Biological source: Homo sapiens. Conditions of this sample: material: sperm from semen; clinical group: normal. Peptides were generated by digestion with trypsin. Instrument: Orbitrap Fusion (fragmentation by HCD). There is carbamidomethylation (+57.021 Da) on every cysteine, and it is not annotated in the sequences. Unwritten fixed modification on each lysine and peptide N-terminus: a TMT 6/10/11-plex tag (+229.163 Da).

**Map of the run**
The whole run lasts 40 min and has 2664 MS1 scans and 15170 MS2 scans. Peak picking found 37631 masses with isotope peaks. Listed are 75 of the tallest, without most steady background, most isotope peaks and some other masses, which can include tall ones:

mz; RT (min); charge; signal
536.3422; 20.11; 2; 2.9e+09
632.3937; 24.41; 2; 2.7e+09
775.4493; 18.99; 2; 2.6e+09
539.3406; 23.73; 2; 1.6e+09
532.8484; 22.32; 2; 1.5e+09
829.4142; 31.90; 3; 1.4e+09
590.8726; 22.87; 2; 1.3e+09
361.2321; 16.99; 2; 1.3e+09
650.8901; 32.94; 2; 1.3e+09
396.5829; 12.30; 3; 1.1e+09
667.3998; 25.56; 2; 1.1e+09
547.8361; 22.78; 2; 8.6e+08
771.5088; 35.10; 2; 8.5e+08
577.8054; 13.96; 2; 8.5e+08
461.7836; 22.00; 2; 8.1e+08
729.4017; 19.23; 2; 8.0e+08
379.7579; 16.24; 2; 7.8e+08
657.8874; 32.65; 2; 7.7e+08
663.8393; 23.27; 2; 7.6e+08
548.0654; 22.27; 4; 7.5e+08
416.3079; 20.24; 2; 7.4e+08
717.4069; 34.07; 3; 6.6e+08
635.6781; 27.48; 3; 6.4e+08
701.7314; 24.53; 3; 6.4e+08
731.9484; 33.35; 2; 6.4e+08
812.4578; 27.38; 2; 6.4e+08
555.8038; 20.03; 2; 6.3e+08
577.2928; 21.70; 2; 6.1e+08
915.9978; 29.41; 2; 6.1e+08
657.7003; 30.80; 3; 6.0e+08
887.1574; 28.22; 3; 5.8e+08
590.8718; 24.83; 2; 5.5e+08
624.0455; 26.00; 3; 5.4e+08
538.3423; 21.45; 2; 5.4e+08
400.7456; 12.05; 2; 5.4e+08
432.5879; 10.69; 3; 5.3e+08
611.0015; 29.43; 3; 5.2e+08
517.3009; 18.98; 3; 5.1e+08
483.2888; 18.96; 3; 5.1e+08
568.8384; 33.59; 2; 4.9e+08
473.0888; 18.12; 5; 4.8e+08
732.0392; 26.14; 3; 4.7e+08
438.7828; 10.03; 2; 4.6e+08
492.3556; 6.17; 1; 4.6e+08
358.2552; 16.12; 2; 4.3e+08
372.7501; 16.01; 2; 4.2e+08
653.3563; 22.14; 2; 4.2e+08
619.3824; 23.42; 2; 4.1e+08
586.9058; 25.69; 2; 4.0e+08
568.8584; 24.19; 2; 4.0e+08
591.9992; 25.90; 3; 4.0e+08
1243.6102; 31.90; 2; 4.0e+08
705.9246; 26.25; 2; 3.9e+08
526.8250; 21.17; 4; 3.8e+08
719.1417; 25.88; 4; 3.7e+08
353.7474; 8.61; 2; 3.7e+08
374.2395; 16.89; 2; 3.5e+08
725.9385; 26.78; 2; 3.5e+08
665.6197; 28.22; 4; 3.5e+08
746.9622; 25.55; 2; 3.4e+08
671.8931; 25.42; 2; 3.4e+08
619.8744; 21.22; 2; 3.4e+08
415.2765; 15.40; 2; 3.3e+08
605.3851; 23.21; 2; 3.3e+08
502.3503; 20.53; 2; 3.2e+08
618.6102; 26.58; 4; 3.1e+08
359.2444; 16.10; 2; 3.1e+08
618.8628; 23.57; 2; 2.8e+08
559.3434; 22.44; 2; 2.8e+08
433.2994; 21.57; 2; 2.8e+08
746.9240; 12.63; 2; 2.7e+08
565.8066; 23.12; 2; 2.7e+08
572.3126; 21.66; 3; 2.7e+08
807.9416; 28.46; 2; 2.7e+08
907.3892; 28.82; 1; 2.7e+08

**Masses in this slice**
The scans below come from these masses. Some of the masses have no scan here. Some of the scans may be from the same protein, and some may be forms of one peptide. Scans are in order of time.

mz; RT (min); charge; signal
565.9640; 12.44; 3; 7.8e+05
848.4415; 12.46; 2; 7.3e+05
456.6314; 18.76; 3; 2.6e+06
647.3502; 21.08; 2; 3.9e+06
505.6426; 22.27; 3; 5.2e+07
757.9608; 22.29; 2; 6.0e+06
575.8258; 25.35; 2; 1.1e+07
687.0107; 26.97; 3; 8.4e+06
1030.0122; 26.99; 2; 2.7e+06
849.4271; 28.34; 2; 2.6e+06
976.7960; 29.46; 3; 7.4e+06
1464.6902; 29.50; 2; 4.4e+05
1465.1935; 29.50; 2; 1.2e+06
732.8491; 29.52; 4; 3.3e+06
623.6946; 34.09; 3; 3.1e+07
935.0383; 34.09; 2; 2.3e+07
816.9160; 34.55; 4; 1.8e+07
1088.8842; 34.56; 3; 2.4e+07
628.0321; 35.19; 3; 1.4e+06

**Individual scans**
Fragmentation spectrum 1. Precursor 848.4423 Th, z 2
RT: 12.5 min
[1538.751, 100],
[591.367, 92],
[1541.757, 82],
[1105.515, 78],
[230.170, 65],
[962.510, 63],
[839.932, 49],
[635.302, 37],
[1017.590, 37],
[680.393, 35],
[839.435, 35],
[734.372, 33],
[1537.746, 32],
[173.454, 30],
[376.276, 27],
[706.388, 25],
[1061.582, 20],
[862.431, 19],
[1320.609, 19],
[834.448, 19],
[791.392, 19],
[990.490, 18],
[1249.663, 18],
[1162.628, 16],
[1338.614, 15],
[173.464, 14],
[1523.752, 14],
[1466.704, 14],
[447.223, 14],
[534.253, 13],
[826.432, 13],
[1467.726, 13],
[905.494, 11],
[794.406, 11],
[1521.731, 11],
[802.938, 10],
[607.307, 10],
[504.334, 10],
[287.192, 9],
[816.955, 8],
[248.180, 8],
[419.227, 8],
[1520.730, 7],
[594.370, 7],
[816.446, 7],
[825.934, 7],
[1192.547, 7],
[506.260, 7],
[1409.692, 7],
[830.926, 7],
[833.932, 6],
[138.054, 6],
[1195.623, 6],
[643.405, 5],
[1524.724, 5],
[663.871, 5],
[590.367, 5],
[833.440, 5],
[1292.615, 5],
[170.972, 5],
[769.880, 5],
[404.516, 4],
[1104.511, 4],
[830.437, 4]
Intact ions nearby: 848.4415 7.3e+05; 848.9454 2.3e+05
Best candidate: GCSTVGAQN[+0.9840]SQK
Match confidence: 0.99
Source protein: CD177 antigen (CD177, Q8N6Q3)
Explained peaks:
230.170 → whole tag
287.192 → b1
376.276 → y1
419.227 → a2
447.223 → b2
504.334 → y2
506.260 → a3
534.253 → b3
591.367 → y3
607.307 → a4
635.302 → b4
706.388 → y4
734.372 → b5
791.392 → b6
816.446 → y5-H2O
834.448 → y5
839.435 → prec-H2O(2+)
839.932 → prec-NH3(2+)
862.431 → b7
905.494 → y6
962.510 → y7
990.490 → b8
1061.582 → y8
1105.515 → b9
1162.628 → y9
1192.547 → b10
1249.663 → y10
1292.615 → a11
1320.609 → b11
1409.692 → y11

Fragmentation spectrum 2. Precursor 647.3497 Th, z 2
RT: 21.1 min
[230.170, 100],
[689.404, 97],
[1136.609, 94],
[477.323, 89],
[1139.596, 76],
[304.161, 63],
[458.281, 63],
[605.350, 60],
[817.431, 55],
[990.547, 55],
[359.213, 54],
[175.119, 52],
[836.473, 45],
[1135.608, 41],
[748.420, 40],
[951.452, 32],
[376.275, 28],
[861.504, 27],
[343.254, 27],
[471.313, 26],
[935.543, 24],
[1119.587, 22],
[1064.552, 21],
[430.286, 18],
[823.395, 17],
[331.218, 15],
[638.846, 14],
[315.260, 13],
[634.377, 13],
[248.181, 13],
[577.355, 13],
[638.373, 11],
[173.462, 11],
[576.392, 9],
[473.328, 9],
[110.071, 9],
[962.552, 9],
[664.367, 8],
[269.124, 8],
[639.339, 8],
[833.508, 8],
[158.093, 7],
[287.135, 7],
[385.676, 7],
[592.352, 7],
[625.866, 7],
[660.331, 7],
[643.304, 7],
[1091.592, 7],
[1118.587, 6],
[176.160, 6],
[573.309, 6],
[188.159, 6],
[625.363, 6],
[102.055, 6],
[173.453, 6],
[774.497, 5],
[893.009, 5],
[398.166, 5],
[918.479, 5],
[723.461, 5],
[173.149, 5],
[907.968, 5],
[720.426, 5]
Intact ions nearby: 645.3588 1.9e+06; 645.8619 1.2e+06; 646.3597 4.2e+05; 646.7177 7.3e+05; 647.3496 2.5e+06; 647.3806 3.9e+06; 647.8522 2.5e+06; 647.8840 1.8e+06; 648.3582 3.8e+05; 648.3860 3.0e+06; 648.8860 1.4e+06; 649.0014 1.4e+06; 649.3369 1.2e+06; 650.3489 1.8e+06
Best candidate: LQYNLEER
Match confidence: 0.90
Source protein: Cation channel sperm-associated protein 2 (CATSPER2, Q96P56)
Explained peaks:
102.055 → Imm-E
158.093 → y1-NH3
175.119 → y1
230.170 → whole tag
287.135 → y2-NH3
304.161 → y2
315.260 → a1
343.254 → b1
471.313 → b2
634.377 → b3
638.846 → prec-NH3(2+)
643.304 → y5-NH3
660.331 → y5
720.426 → a4
748.420 → b4
823.395 → y6
833.508 → a5
861.504 → b5
951.452 → y7
962.552 → a6
990.547 → b6
1091.592 → a7
1119.587 → b7
Probably mixed in: EVFPDTK, charge 2, m/z 647.38; its peaks: y1 376.275, b2 458.281, y2 477.323, y3 592.352, b3 605.350, y4 689.404, b5 817.431, y5 836.473, b6 918.479, y6 935.543

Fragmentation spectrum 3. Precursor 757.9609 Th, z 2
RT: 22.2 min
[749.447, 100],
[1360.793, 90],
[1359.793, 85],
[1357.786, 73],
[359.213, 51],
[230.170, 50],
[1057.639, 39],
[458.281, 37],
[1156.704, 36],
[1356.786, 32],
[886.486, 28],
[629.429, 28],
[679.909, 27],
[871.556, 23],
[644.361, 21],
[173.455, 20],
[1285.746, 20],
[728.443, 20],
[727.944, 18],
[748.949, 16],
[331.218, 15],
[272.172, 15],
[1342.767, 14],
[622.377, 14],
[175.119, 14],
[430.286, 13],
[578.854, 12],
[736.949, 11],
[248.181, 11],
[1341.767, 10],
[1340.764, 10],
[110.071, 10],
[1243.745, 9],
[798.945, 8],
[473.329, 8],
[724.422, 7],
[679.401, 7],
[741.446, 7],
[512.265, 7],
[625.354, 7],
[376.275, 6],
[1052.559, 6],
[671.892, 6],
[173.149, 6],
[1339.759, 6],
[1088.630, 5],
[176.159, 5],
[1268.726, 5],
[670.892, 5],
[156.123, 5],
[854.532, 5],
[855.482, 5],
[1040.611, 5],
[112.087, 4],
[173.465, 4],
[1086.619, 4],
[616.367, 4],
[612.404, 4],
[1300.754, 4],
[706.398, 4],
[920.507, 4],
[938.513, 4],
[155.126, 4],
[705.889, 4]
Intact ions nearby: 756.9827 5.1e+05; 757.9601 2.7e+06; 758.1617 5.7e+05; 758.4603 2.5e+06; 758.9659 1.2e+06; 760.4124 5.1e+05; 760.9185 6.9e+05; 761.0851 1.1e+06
Best candidate: EVWLEKPR
Match confidence: 0.99
Source protein: Isoform 2 of Elongation factor 1-delta (EEF1D, P29692-2)
Explained peaks:
112.087 → Imm-R-NH3
175.119 → y1
230.170 → whole tag
272.172 → y2
331.218 → a1
359.213 → b1
430.286 → a2
458.281 → b2
578.854 → y7(2+)
612.404 → y3-NH3
616.367 → a3
622.377 → b6(2+)
629.429 → y3
644.361 → b3
741.446 → y4-NH3
748.949 → prec-H2O(2+)
749.447 → prec-NH3(2+)
854.532 → y5-NH3
871.556 → y5
886.486 → b5
1040.611 → y6-NH3
1057.639 → y6
1156.704 → y7
1243.745 → b6

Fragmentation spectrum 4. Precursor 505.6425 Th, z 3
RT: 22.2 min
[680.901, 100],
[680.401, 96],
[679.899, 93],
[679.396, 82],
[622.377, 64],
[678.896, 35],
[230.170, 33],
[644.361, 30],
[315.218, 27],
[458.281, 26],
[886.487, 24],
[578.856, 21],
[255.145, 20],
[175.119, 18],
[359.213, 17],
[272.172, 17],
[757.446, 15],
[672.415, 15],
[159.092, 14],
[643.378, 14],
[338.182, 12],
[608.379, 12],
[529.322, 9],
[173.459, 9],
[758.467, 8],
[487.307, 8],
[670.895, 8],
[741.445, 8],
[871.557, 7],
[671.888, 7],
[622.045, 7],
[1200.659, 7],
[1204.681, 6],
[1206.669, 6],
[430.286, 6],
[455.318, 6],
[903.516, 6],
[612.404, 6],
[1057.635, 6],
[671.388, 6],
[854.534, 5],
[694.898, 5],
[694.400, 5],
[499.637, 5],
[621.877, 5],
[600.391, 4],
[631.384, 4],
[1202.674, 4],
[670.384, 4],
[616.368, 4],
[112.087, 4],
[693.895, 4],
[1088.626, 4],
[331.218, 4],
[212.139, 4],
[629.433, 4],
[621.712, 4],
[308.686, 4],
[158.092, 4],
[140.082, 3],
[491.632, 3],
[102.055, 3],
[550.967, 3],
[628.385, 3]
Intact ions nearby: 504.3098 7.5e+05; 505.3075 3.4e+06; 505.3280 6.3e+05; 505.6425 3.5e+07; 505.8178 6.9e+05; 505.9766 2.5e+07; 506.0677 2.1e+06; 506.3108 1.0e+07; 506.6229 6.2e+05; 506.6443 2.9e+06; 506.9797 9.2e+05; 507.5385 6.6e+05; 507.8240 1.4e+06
Same neutral mass as scan 3, at another charge and at about the same time. Recurring here: that scan's b5, b6(2+), y1, y2, y3, y5, y6 and y7(2+).
Best candidate: EVWLEKPR
Match confidence: 0.99
Source protein: Isoform 2 of Elongation factor 1-delta (EEF1D, P29692-2)
Explained peaks:
102.055 → Imm-E
112.087 → Imm-R-NH3
158.092 → y1-NH3
159.092 → Imm-W
175.119 → y1
230.170 → whole tag
255.145 → y2-NH3
272.172 → y2
315.218 → y3(2+)
331.218 → a1
359.213 → b1
430.286 → a2
458.281 → b2
499.637 → prec-H2O(3+)
529.322 → y6(2+)
578.856 → y7(2+)
600.391 → int LEK
612.404 → y3-NH3
616.368 → a3
622.377 → b6(2+)
629.433 → y3
644.361 → b3
741.445 → y4-NH3
757.446 → b4
758.467 → y4
854.534 → y5-NH3
871.557 → y5
886.487 → b5
1057.635 → y6

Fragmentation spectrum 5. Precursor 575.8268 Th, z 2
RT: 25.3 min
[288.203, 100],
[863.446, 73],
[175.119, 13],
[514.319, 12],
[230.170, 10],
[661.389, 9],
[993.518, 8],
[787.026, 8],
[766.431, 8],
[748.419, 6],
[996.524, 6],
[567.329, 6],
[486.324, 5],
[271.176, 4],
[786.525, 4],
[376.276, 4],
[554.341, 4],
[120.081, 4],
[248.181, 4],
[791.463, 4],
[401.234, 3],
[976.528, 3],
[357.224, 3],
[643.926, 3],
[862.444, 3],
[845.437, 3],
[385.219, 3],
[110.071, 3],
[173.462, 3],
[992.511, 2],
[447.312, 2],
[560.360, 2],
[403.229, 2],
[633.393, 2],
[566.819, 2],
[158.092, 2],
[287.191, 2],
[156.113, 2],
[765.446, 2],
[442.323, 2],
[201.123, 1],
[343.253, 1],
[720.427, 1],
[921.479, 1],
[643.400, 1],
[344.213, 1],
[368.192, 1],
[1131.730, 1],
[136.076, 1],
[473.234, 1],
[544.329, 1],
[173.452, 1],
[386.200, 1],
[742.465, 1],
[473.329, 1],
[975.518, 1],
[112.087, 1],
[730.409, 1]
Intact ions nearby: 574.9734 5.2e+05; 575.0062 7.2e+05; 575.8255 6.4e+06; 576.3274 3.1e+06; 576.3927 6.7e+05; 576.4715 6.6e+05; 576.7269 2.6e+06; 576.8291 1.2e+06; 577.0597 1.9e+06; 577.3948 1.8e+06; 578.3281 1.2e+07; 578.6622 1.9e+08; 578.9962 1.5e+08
Best candidate: GGGIFSN[+0.9840]LR
Match confidence: 0.99
Source protein: CD177 antigen (CD177, Q8N6Q3)
Explained peaks:
112.087 → Imm-R-NH3
120.081 → Imm-F
158.092 → y1-NH3
175.119 → y1
230.170 → whole tag
271.176 → y2-NH3
287.191 → b1
288.203 → y2
344.213 → b2
385.219 → y3-H2O
386.200 → y3-NH3
401.234 → b3
403.229 → y3
473.234 → y4-NH3
486.324 → a4
514.319 → b4
566.819 → prec-H2O(2+)
633.393 → a5
661.389 → b5
720.427 → a6
730.409 → b6-H2O
748.419 → b6
845.437 → b7-H2O
863.446 → b7
976.528 → b8

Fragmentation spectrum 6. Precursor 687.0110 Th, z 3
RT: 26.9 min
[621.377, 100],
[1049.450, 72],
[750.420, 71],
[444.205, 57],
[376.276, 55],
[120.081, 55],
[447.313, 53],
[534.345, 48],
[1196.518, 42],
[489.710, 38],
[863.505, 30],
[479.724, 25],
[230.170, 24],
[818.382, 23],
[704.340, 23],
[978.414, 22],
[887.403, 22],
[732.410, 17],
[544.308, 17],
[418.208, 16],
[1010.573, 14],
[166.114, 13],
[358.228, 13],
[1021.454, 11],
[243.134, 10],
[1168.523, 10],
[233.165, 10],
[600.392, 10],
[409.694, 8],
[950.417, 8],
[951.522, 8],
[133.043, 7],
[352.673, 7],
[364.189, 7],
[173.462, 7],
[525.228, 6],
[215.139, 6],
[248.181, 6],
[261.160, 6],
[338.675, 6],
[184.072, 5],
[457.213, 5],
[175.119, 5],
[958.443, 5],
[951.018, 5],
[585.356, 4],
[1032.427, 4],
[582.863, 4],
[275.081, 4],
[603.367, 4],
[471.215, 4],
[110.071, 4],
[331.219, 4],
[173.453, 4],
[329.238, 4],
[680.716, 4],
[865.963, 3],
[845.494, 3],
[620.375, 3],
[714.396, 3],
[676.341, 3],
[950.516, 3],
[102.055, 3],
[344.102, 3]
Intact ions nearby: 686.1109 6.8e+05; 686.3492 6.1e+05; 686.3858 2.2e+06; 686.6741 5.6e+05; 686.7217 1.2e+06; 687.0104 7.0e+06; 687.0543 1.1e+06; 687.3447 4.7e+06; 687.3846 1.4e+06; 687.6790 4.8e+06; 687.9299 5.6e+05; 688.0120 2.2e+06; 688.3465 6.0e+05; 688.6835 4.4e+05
Best candidate: QWCNCAFLESSAK
Match confidence: 0.99
Source protein: Ras-related protein Rap-1A (RAP1A, P62834)
Explained peaks:
102.055 → Imm-E
120.081 → Imm-F
133.043 → Imm-C(cam)
215.139 → int LE-CO
230.170 → whole tag
233.165 → int FL-CO
243.134 → int LE
261.160 → int FL
275.081 → int CN
358.228 → b1
376.276 → y1
447.313 → y2
534.345 → y3
544.308 → b2
603.367 → y4-H2O
621.377 → y4
676.341 → a3
704.340 → b3
732.410 → y5-H2O
750.420 → y5
818.382 → b4
845.494 → y6-H2O
863.505 → y6
950.417 → a5
978.414 → b5
1010.573 → y7
1021.454 → a6
1032.427 → b6-NH3
1049.450 → b6
1168.523 → a7
1196.518 → b7

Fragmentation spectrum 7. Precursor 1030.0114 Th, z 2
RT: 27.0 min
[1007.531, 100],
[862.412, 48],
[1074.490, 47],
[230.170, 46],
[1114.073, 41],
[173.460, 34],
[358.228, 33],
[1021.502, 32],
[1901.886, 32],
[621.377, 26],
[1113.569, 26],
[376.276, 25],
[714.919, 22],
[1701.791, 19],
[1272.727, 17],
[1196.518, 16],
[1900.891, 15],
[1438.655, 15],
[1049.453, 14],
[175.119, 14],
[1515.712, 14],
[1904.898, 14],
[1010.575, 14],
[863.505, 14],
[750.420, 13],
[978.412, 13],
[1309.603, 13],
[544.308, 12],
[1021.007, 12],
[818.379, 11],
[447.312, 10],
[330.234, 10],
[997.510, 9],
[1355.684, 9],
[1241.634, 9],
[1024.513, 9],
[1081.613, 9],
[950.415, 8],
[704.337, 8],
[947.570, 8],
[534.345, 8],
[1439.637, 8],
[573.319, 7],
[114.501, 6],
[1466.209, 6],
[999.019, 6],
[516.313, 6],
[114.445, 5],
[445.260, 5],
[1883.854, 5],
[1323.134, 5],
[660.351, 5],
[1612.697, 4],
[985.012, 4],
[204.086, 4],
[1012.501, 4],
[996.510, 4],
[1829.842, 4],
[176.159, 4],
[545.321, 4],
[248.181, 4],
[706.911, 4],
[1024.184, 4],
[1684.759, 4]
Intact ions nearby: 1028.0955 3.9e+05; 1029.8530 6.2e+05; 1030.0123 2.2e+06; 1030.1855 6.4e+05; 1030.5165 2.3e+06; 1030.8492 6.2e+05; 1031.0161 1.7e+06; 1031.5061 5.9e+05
Same neutral mass as scan 6, at another charge and at about the same time. The peaks in common include that scan's b7, y1, y2, y3, y4, y5, y6 and y7.
Best candidate: QWCNCAFLESSAK
Match confidence: 0.99
Source protein: Ras-related protein Rap-1A (RAP1A, P62834)
Explained peaks:
230.170 → whole tag
330.234 → a1
358.228 → b1
376.276 → y1
447.312 → y2
516.313 → a2
534.345 → y3
544.308 → b2
621.377 → y4
704.337 → b3
750.420 → y5
818.379 → b4
863.505 → y6
950.415 → a5
978.412 → b5
1010.575 → y7
1021.007 → prec-H2O(2+)
1021.502 → prec-NH3(2+)
1049.453 → b6
1081.613 → y8
1196.518 → b7
1241.634 → y9
1309.603 → b8
1355.684 → y10
1438.655 → b9
1515.712 → y11
1612.697 → b11
1684.759 → y12-NH3
1701.791 → y12
Probably mixed in: SQQSSDPDPNCVDRPVEGYLAVAVVR, charge 3, m/z 1029.85; its peaks: y1 175.119, b2 445.260, b3 573.319, b4 660.351, b6 862.412, y9 947.570, b8 1074.490, y12 1272.727

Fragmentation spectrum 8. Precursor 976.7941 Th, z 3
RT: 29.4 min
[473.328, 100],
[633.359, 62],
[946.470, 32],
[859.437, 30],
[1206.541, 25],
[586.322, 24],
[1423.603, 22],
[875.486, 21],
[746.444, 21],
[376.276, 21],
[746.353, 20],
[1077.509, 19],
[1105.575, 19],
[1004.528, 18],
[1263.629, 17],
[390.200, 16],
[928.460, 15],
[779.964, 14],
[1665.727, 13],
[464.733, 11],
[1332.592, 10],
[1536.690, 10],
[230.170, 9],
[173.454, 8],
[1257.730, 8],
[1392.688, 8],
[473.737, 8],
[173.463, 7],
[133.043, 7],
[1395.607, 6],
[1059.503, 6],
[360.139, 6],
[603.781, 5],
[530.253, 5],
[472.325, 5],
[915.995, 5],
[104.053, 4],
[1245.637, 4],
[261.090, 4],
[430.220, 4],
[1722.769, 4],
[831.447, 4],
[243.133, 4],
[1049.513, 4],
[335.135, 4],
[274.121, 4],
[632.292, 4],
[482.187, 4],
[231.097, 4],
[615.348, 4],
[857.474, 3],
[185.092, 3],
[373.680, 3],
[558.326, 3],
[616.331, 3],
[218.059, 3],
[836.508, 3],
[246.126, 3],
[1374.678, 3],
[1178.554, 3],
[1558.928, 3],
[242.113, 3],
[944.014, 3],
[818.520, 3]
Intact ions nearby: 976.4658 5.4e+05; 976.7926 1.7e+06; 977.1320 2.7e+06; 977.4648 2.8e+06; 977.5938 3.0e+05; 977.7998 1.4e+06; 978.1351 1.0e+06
Best candidate: CPVCLSMEGCLEGTTEEICPK
Match confidence: 0.99
Source protein: CD177 antigen (CD177, Q8N6Q3)
Explained peaks:
104.053 → Imm-M
133.043 → Imm-C(cam)
218.059 → int GC
230.170 → whole tag
231.097 → int TE
243.133 → int LE
246.126 → int CL-CO
261.090 → int ME
274.121 → int CL
360.139 → int TEE
376.276 → y1
390.200 → b1
473.328 → y2
558.326 → a3
586.322 → b3
615.348 → y3-H2O
616.331 → y3-NH3
633.359 → y3
746.353 → b4
746.444 → y4
831.447 → a5
857.474 → y5-H2O
859.437 → b5
875.486 → y5
928.460 → b6-H2O
946.470 → b6
1004.528 → y6
1049.513 → a7
1059.503 → b7-H2O
1077.509 → b7
1105.575 → y7
1178.554 → a8
1206.541 → b8
1245.637 → y9-H2O
1374.678 → y10-H2O
1392.688 → y10
1395.607 → a10
1423.603 → b10
1536.690 → b11
1665.727 → b12

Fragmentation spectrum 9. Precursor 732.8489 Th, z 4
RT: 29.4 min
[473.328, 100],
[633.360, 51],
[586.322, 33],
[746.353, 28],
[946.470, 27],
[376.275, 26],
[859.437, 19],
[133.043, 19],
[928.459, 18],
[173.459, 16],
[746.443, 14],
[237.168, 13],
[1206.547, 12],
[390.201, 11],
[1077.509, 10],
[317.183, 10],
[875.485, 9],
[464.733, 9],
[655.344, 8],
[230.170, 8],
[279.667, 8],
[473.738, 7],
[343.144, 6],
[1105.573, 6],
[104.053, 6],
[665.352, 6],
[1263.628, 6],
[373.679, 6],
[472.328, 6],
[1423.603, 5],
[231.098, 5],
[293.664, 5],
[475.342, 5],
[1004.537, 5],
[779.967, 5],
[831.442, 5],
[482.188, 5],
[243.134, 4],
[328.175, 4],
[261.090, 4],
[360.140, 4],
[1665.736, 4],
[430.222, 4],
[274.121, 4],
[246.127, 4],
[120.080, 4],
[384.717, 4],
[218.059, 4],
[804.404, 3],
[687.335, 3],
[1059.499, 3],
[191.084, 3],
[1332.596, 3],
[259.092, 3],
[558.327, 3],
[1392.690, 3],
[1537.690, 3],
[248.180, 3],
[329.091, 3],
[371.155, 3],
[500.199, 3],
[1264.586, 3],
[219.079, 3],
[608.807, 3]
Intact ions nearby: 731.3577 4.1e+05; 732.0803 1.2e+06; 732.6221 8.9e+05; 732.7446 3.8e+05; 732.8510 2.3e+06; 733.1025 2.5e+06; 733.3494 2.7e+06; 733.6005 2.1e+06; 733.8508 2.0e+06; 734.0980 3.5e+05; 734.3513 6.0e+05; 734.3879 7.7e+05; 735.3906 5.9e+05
The same neutral mass as scan 8, in a different charge state and at about the same time. Shared peaks include that scan's y1, y2, y3, y4, y5, y6, y7 and y10.
Best candidate: CPVCLSMEGCLEGTTEEICPK
Match confidence: 0.99
Source protein: CD177 antigen (CD177, Q8N6Q3)
Explained peaks:
104.053 → Imm-M
133.043 → Imm-C(cam)
191.084 → int SM-CO
218.059 → int GC
219.079 → int SM
230.170 → whole tag
231.098 → int TE
237.168 → y2(2+)
243.134 → int LE
246.127 → int CL-CO
259.092 → int EE
261.090 → int ME
274.121 → int CL
317.183 → y3(2+)
360.140 → int TEE
376.275 → y1
390.201 → b1
473.328 → y2
558.327 → a3
586.322 → b3
633.360 → y3
746.353 → b4
746.443 → y4
831.442 → a5
859.437 → b5
875.485 → y5
928.459 → b6-H2O
946.470 → b6
1004.537 → y6
1059.499 → b7-H2O
1077.509 → b7
1105.573 → y7
1206.547 → b8
1392.690 → y10
1423.603 → b10
1665.736 → b12

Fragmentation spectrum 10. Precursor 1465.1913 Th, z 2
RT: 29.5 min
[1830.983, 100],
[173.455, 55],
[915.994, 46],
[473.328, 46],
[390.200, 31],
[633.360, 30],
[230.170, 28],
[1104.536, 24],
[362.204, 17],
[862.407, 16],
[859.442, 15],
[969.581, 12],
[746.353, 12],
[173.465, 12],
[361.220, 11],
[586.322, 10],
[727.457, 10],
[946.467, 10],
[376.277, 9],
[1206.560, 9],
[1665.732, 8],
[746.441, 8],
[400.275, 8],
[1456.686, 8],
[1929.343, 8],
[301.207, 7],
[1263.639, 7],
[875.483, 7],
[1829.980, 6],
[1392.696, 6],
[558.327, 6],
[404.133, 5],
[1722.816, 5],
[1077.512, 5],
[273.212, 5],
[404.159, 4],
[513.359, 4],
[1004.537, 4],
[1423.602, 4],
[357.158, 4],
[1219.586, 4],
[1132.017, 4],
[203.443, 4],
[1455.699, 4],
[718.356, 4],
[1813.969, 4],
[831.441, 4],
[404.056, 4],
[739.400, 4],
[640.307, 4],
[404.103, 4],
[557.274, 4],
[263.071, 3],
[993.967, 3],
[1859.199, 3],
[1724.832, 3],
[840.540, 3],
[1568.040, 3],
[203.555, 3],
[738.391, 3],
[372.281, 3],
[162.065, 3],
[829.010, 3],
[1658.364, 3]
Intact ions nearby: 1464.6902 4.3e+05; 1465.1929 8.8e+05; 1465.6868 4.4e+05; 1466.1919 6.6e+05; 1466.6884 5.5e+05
Best candidate: CPVCLSMEGCLEGTTEEICPK with an M+1 precursor
Match confidence: 0.99
Source protein: CD177 antigen (CD177, Q8N6Q3)
Explained peaks:
230.170 → whole tag
357.158 → int PVC
362.204 → a1
376.277 → y1
390.200 → b1
473.328 → y2
557.274 → int PVCLS
558.327 → a3
586.322 → b3
633.360 → y3
718.356 → a4
746.353 → b4
746.441 → y4
831.441 → a5
859.442 → b5
875.483 → y5
946.467 → b6
1004.537 → y6
1077.512 → b7
1206.560 → b8
1263.639 → y9
1392.696 → y10
1423.602 → b10
1455.699 → prec-H2O(2+)
1665.732 → b12
1722.816 → y13

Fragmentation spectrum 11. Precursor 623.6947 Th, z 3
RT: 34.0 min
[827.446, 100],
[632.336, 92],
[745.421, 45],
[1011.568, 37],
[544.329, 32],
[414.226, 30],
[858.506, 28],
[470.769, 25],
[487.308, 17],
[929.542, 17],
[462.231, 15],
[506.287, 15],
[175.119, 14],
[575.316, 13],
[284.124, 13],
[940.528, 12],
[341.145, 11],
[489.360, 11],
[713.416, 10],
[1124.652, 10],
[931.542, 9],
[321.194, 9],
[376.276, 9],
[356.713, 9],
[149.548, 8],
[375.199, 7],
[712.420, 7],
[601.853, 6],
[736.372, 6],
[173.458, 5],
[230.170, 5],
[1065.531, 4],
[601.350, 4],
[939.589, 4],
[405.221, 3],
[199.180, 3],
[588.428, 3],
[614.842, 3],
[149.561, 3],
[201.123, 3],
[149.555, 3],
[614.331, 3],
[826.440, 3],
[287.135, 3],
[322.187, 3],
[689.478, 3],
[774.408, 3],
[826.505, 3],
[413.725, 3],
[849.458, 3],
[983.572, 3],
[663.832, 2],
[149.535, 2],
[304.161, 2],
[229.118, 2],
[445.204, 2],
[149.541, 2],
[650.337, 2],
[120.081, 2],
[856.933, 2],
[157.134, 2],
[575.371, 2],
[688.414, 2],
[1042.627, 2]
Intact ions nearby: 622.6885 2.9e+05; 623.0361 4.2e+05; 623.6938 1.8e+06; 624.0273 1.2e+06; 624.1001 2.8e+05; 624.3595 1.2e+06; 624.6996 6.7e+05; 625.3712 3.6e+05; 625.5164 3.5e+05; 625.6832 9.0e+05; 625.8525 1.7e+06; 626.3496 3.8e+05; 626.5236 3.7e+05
Best candidate: SGLGPADLALLGLSAER
Match confidence: 0.99
Source protein: Isoform 2 of Elongation factor 1-delta (EEF1D, P29692-2)
Explained peaks:
175.119 → y1
201.123 → int LS
229.118 → int DL
230.170 → whole tag
284.124 → int PAD
287.135 → y2-NH3
304.161 → y2
341.145 → int GPAD
375.199 → y3
445.204 → y4-NH3
462.231 → y4
487.308 → b3
544.329 → b4
575.316 → y5
614.331 → y6-H2O
614.842 → y12(2+)
632.336 → y6
712.420 → b6
745.421 → y7
827.446 → b7
858.506 → y8
929.542 → y9
940.528 → b8
983.572 → a9
1011.568 → b9
1042.627 → y10
1124.652 → b10

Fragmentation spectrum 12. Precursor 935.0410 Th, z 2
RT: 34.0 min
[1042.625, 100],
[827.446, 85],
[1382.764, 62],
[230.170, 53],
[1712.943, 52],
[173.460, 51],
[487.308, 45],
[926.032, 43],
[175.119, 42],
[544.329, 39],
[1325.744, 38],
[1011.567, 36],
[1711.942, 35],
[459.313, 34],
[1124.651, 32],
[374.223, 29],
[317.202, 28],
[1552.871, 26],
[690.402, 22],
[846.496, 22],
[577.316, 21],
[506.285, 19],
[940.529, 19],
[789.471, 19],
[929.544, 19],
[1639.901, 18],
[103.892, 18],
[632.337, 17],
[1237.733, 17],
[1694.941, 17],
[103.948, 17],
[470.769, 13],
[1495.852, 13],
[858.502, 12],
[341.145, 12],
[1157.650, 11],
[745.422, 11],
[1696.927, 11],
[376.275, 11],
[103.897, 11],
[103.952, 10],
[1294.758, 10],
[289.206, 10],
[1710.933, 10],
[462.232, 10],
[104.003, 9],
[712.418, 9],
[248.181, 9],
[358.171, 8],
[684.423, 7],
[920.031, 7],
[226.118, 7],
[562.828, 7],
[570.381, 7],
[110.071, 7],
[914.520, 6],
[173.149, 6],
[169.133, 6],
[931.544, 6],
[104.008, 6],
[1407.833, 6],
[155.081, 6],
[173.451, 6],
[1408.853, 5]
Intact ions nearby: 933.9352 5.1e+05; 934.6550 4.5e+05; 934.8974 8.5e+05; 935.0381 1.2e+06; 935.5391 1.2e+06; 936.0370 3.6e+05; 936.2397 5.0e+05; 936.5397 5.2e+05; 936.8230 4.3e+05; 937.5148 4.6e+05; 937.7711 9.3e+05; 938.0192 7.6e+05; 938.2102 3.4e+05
Same neutral mass as scan 11, at another charge and at about the same time. Shared peaks include that scan's b10, y1, y4, y6, y7, y8, y9 and y10.
Best candidate: SGLGPADLALLGLSAER
Match confidence: 0.99
Source protein: Isoform 2 of Elongation factor 1-delta (EEF1D, P29692-2)
Explained peaks:
155.081 → int GP
175.119 → y1
226.118 → int GPA
230.170 → whole tag
289.206 → a1
317.202 → b1
341.145 → int GPAD
358.171 → y3-NH3
374.223 → b2
459.313 → a3
462.232 → y4
487.308 → b3
544.329 → b4
632.337 → y6
684.423 → a6
712.418 → b6
745.422 → y7
827.446 → b7
858.502 → y8
926.032 → prec-H2O(2+)
929.544 → y9
940.529 → b8
1011.567 → b9
1042.625 → y10
1124.651 → b10
1157.650 → y11
1237.733 → b11
1294.758 → b12
1325.744 → y13
1382.764 → y14
1407.833 → b13
1495.852 → y15
1552.871 → y16
1694.941 → b16

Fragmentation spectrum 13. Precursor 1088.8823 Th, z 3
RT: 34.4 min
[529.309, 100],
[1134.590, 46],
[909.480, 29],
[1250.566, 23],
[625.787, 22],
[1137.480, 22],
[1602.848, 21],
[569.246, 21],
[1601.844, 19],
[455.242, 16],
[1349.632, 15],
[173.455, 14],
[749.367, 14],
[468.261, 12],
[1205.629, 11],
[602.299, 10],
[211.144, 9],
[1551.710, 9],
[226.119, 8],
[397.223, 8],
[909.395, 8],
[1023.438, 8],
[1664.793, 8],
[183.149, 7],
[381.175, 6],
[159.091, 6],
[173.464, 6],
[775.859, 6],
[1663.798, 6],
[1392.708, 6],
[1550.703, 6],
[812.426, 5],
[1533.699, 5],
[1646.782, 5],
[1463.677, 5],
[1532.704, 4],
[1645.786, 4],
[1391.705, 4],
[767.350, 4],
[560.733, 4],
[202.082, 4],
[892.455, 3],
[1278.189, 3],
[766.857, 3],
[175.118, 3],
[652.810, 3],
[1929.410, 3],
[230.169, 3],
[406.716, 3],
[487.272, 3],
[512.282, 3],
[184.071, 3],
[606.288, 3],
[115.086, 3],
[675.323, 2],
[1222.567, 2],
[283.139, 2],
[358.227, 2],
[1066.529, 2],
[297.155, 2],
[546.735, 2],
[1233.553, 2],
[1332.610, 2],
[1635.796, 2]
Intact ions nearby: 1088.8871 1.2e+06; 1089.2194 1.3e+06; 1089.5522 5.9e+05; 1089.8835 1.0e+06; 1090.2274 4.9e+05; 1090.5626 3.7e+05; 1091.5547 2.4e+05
Best candidate: QEDFCNNLVNSLPLWAPQPPADPGSLR
Match confidence: 0.99
Source protein: CD177 antigen (CD177, Q8N6Q3)
Explained peaks:
159.091 → Imm-W
175.118 → y1
183.149 → int LP-CO
184.071 → int NS-H2O
202.082 → int NS
211.144 → int LP
226.119 → int PQ
230.169 → whole tag
297.155 → int APQ
358.227 → b1
381.175 → int PPAD
397.223 → int PLW
406.716 → y8(2+)
455.242 → y9(2+)
468.261 → int PLWA
487.272 → b2
512.282 → y5-NH3
529.309 → y5
602.299 → b3
606.288 → int PQPPAD
749.367 → b4
812.426 → y8
892.455 → y9-NH3
909.395 → b5
909.480 → y9
1023.438 → b6
1134.590 → y11
1137.480 → b7
1205.629 → y12
1222.567 → a8
1250.566 → b8
1332.610 → b9-NH3
1349.632 → b9
1391.705 → y13
1392.708 → y13 M+1
1463.677 → b10
1532.704 → b11-H2O
1533.699 → b11-H2O M+1
1550.703 → b11
1551.710 → b11 M+1
1601.844 → y15
1602.848 → y15 M+1
1635.796 → a12
1645.786 → b12-H2O
1646.782 → b12-NH3
1663.798 → b12
1664.793 → b12 M+1

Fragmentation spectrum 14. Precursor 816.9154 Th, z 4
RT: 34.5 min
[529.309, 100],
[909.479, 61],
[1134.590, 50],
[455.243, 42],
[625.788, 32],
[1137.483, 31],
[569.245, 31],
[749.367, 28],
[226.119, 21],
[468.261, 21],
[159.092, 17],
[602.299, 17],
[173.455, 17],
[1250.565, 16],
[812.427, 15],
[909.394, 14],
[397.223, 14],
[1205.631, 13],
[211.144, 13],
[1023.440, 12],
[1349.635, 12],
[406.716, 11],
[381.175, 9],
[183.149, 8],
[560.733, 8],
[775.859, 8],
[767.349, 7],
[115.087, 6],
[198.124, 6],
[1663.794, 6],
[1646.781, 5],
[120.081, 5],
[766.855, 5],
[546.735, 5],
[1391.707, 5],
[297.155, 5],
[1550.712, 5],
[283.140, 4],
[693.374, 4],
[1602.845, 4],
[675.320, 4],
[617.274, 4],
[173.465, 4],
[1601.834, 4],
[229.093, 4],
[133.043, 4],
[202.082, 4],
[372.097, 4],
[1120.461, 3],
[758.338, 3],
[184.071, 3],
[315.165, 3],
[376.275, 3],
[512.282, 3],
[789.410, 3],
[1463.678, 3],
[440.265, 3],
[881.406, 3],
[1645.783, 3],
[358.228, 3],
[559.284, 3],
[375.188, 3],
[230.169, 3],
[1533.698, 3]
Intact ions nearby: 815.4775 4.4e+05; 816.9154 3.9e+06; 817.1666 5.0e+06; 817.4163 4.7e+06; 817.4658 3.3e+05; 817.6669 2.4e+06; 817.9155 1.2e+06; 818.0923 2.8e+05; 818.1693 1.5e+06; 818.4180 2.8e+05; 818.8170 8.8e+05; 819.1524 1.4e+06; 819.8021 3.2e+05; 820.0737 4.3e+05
Same neutral mass as scan 13, at another charge and at about the same time. Recurring here: scan 13's y8, y8(2+), y9, y9(2+), y11, y12, y13 and y15.
Best candidate: QEDFCNNLVNSLPLWAPQPPADPGSLR
Match confidence: 0.99
Source protein: CD177 antigen (CD177, Q8N6Q3)
Explained peaks:
120.081 → Imm-F
133.043 → Imm-C(cam)
159.092 → Imm-W
183.149 → int LP-CO
184.071 → int NS-H2O
198.124 → int PQ-CO
202.082 → int NS
211.144 → int LP
226.119 → int PQ
229.093 → int NN
230.169 → whole tag
297.155 → int APQ
315.165 → int NSL
358.228 → b1
381.175 → int PPAD
397.223 → int PLW
406.716 → y8(2+)
455.243 → y9(2+)
468.261 → int PLWA
512.282 → y5-NH3
529.309 → y5
559.284 → y11-NH3(2+)
602.299 → b3
693.374 → int PLWAPQ
749.367 → b4
812.427 → y8
881.406 → a5
909.394 → b5
909.479 → y9
1023.440 → b6
1120.461 → b7-NH3
1134.590 → y11
1137.483 → b7
1205.631 → y12
1250.565 → b8
1349.635 → b9
1391.707 → y13
1463.678 → b10
1550.712 → b11
1601.834 → y15
1602.845 → y15 M+1
1645.783 → b12-H2O
1646.781 → b12-NH3
1663.794 → b12

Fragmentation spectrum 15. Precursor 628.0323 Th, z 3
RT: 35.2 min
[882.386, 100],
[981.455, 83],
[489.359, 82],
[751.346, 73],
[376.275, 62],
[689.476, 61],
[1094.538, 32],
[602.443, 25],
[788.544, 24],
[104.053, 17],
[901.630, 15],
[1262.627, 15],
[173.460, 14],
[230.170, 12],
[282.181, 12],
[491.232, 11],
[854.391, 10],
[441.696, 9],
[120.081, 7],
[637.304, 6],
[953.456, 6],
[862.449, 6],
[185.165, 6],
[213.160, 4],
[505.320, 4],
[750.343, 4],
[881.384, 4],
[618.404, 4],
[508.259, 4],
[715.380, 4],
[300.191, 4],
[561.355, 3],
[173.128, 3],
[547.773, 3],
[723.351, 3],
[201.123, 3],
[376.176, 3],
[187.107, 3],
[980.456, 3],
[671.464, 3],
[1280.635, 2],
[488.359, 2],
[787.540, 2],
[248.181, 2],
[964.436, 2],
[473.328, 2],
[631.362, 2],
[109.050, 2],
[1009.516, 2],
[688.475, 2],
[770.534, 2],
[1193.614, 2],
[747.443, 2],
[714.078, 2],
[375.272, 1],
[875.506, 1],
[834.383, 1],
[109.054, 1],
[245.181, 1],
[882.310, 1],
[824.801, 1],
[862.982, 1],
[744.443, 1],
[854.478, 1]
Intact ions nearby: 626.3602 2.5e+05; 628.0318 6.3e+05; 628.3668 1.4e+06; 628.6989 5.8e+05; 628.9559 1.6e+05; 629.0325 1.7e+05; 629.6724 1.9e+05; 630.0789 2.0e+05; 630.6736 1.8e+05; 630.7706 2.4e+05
Best candidate: YDENMVLVSLLK
Match confidence: 0.99
Source protein: Ubiquitin-like modifier-activating enzyme ATG7 (ATG7, O95352)
Explained peaks:
104.053 → Imm-M
173.128 → int SL-CO
185.165 → int VL-CO
187.107 → int VS
201.123 → int SL
213.160 → int VL
230.170 → whole tag
245.181 → y2(2+)
282.181 → int LVS-H2O
300.191 → int LVS
376.275 → y1
489.359 → y2
508.259 → b2
602.443 → y3
637.304 → b3
671.464 → y4-H2O
689.476 → y4
723.351 → a4
751.346 → b4
770.534 → y5-H2O
788.544 → y5
854.391 → a5
882.386 → b5
901.630 → y6
953.456 → a6
964.436 → b6-NH3
981.455 → b6
1094.538 → b7
1193.614 → b8
1262.627 → b9-H2O
1280.635 → b9

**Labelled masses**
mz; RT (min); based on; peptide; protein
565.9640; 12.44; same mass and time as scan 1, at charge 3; GCSTVGAQN[+0.9840]SQK; CD177
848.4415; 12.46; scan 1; GCSTVGAQN[+0.9840]SQK; CD177
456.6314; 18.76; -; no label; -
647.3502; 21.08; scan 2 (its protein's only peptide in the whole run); LQYNLEER; CATSPER2 (rests on one peptide)
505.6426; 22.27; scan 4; EVWLEKPR; EEF1D
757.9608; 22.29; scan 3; EVWLEKPR; EEF1D
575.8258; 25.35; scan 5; GGGIFSN[+0.9840]LR; CD177
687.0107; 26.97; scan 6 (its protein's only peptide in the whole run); QWCNCAFLESSAK; RAP1A (rests on one peptide)
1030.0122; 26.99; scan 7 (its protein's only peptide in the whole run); QWCNCAFLESSAK; RAP1A (rests on one peptide)
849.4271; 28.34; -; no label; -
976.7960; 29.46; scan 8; CPVCLSMEGCLEGTTEEICPK; CD177
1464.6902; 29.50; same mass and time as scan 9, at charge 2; CPVCLSMEGCLEGTTEEICPK; CD177
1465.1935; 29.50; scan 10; CPVCLSMEGCLEGTTEEICPK with an M+1 precursor; CD177
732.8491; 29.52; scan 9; CPVCLSMEGCLEGTTEEICPK; CD177
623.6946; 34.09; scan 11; SGLGPADLALLGLSAER; EEF1D
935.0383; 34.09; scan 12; SGLGPADLALLGLSAER; EEF1D
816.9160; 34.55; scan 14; QEDFCNNLVNSLPLWAPQPPADPGSLR; CD177
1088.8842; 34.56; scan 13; QEDFCNNLVNSLPLWAPQPPADPGSLR; CD177
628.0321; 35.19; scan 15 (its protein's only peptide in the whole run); YDENMVLVSLLK; ATG7 (rests on one peptide)

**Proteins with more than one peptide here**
- Scans 1, 5, 8, 9, 10, 13 and 14: 4 peptides of CD177 antigen (CD177, Q8N6Q3). These scans cover residues 106-153, 167-175 and 264-275 of its 437 residues.
- Scans 3, 4, 11 and 12: 2 peptides of Isoform 2 of Elongation factor 1-delta (EEF1D, P29692-2). These scans cover residues 94-110 and 231-238 of its 647 residues.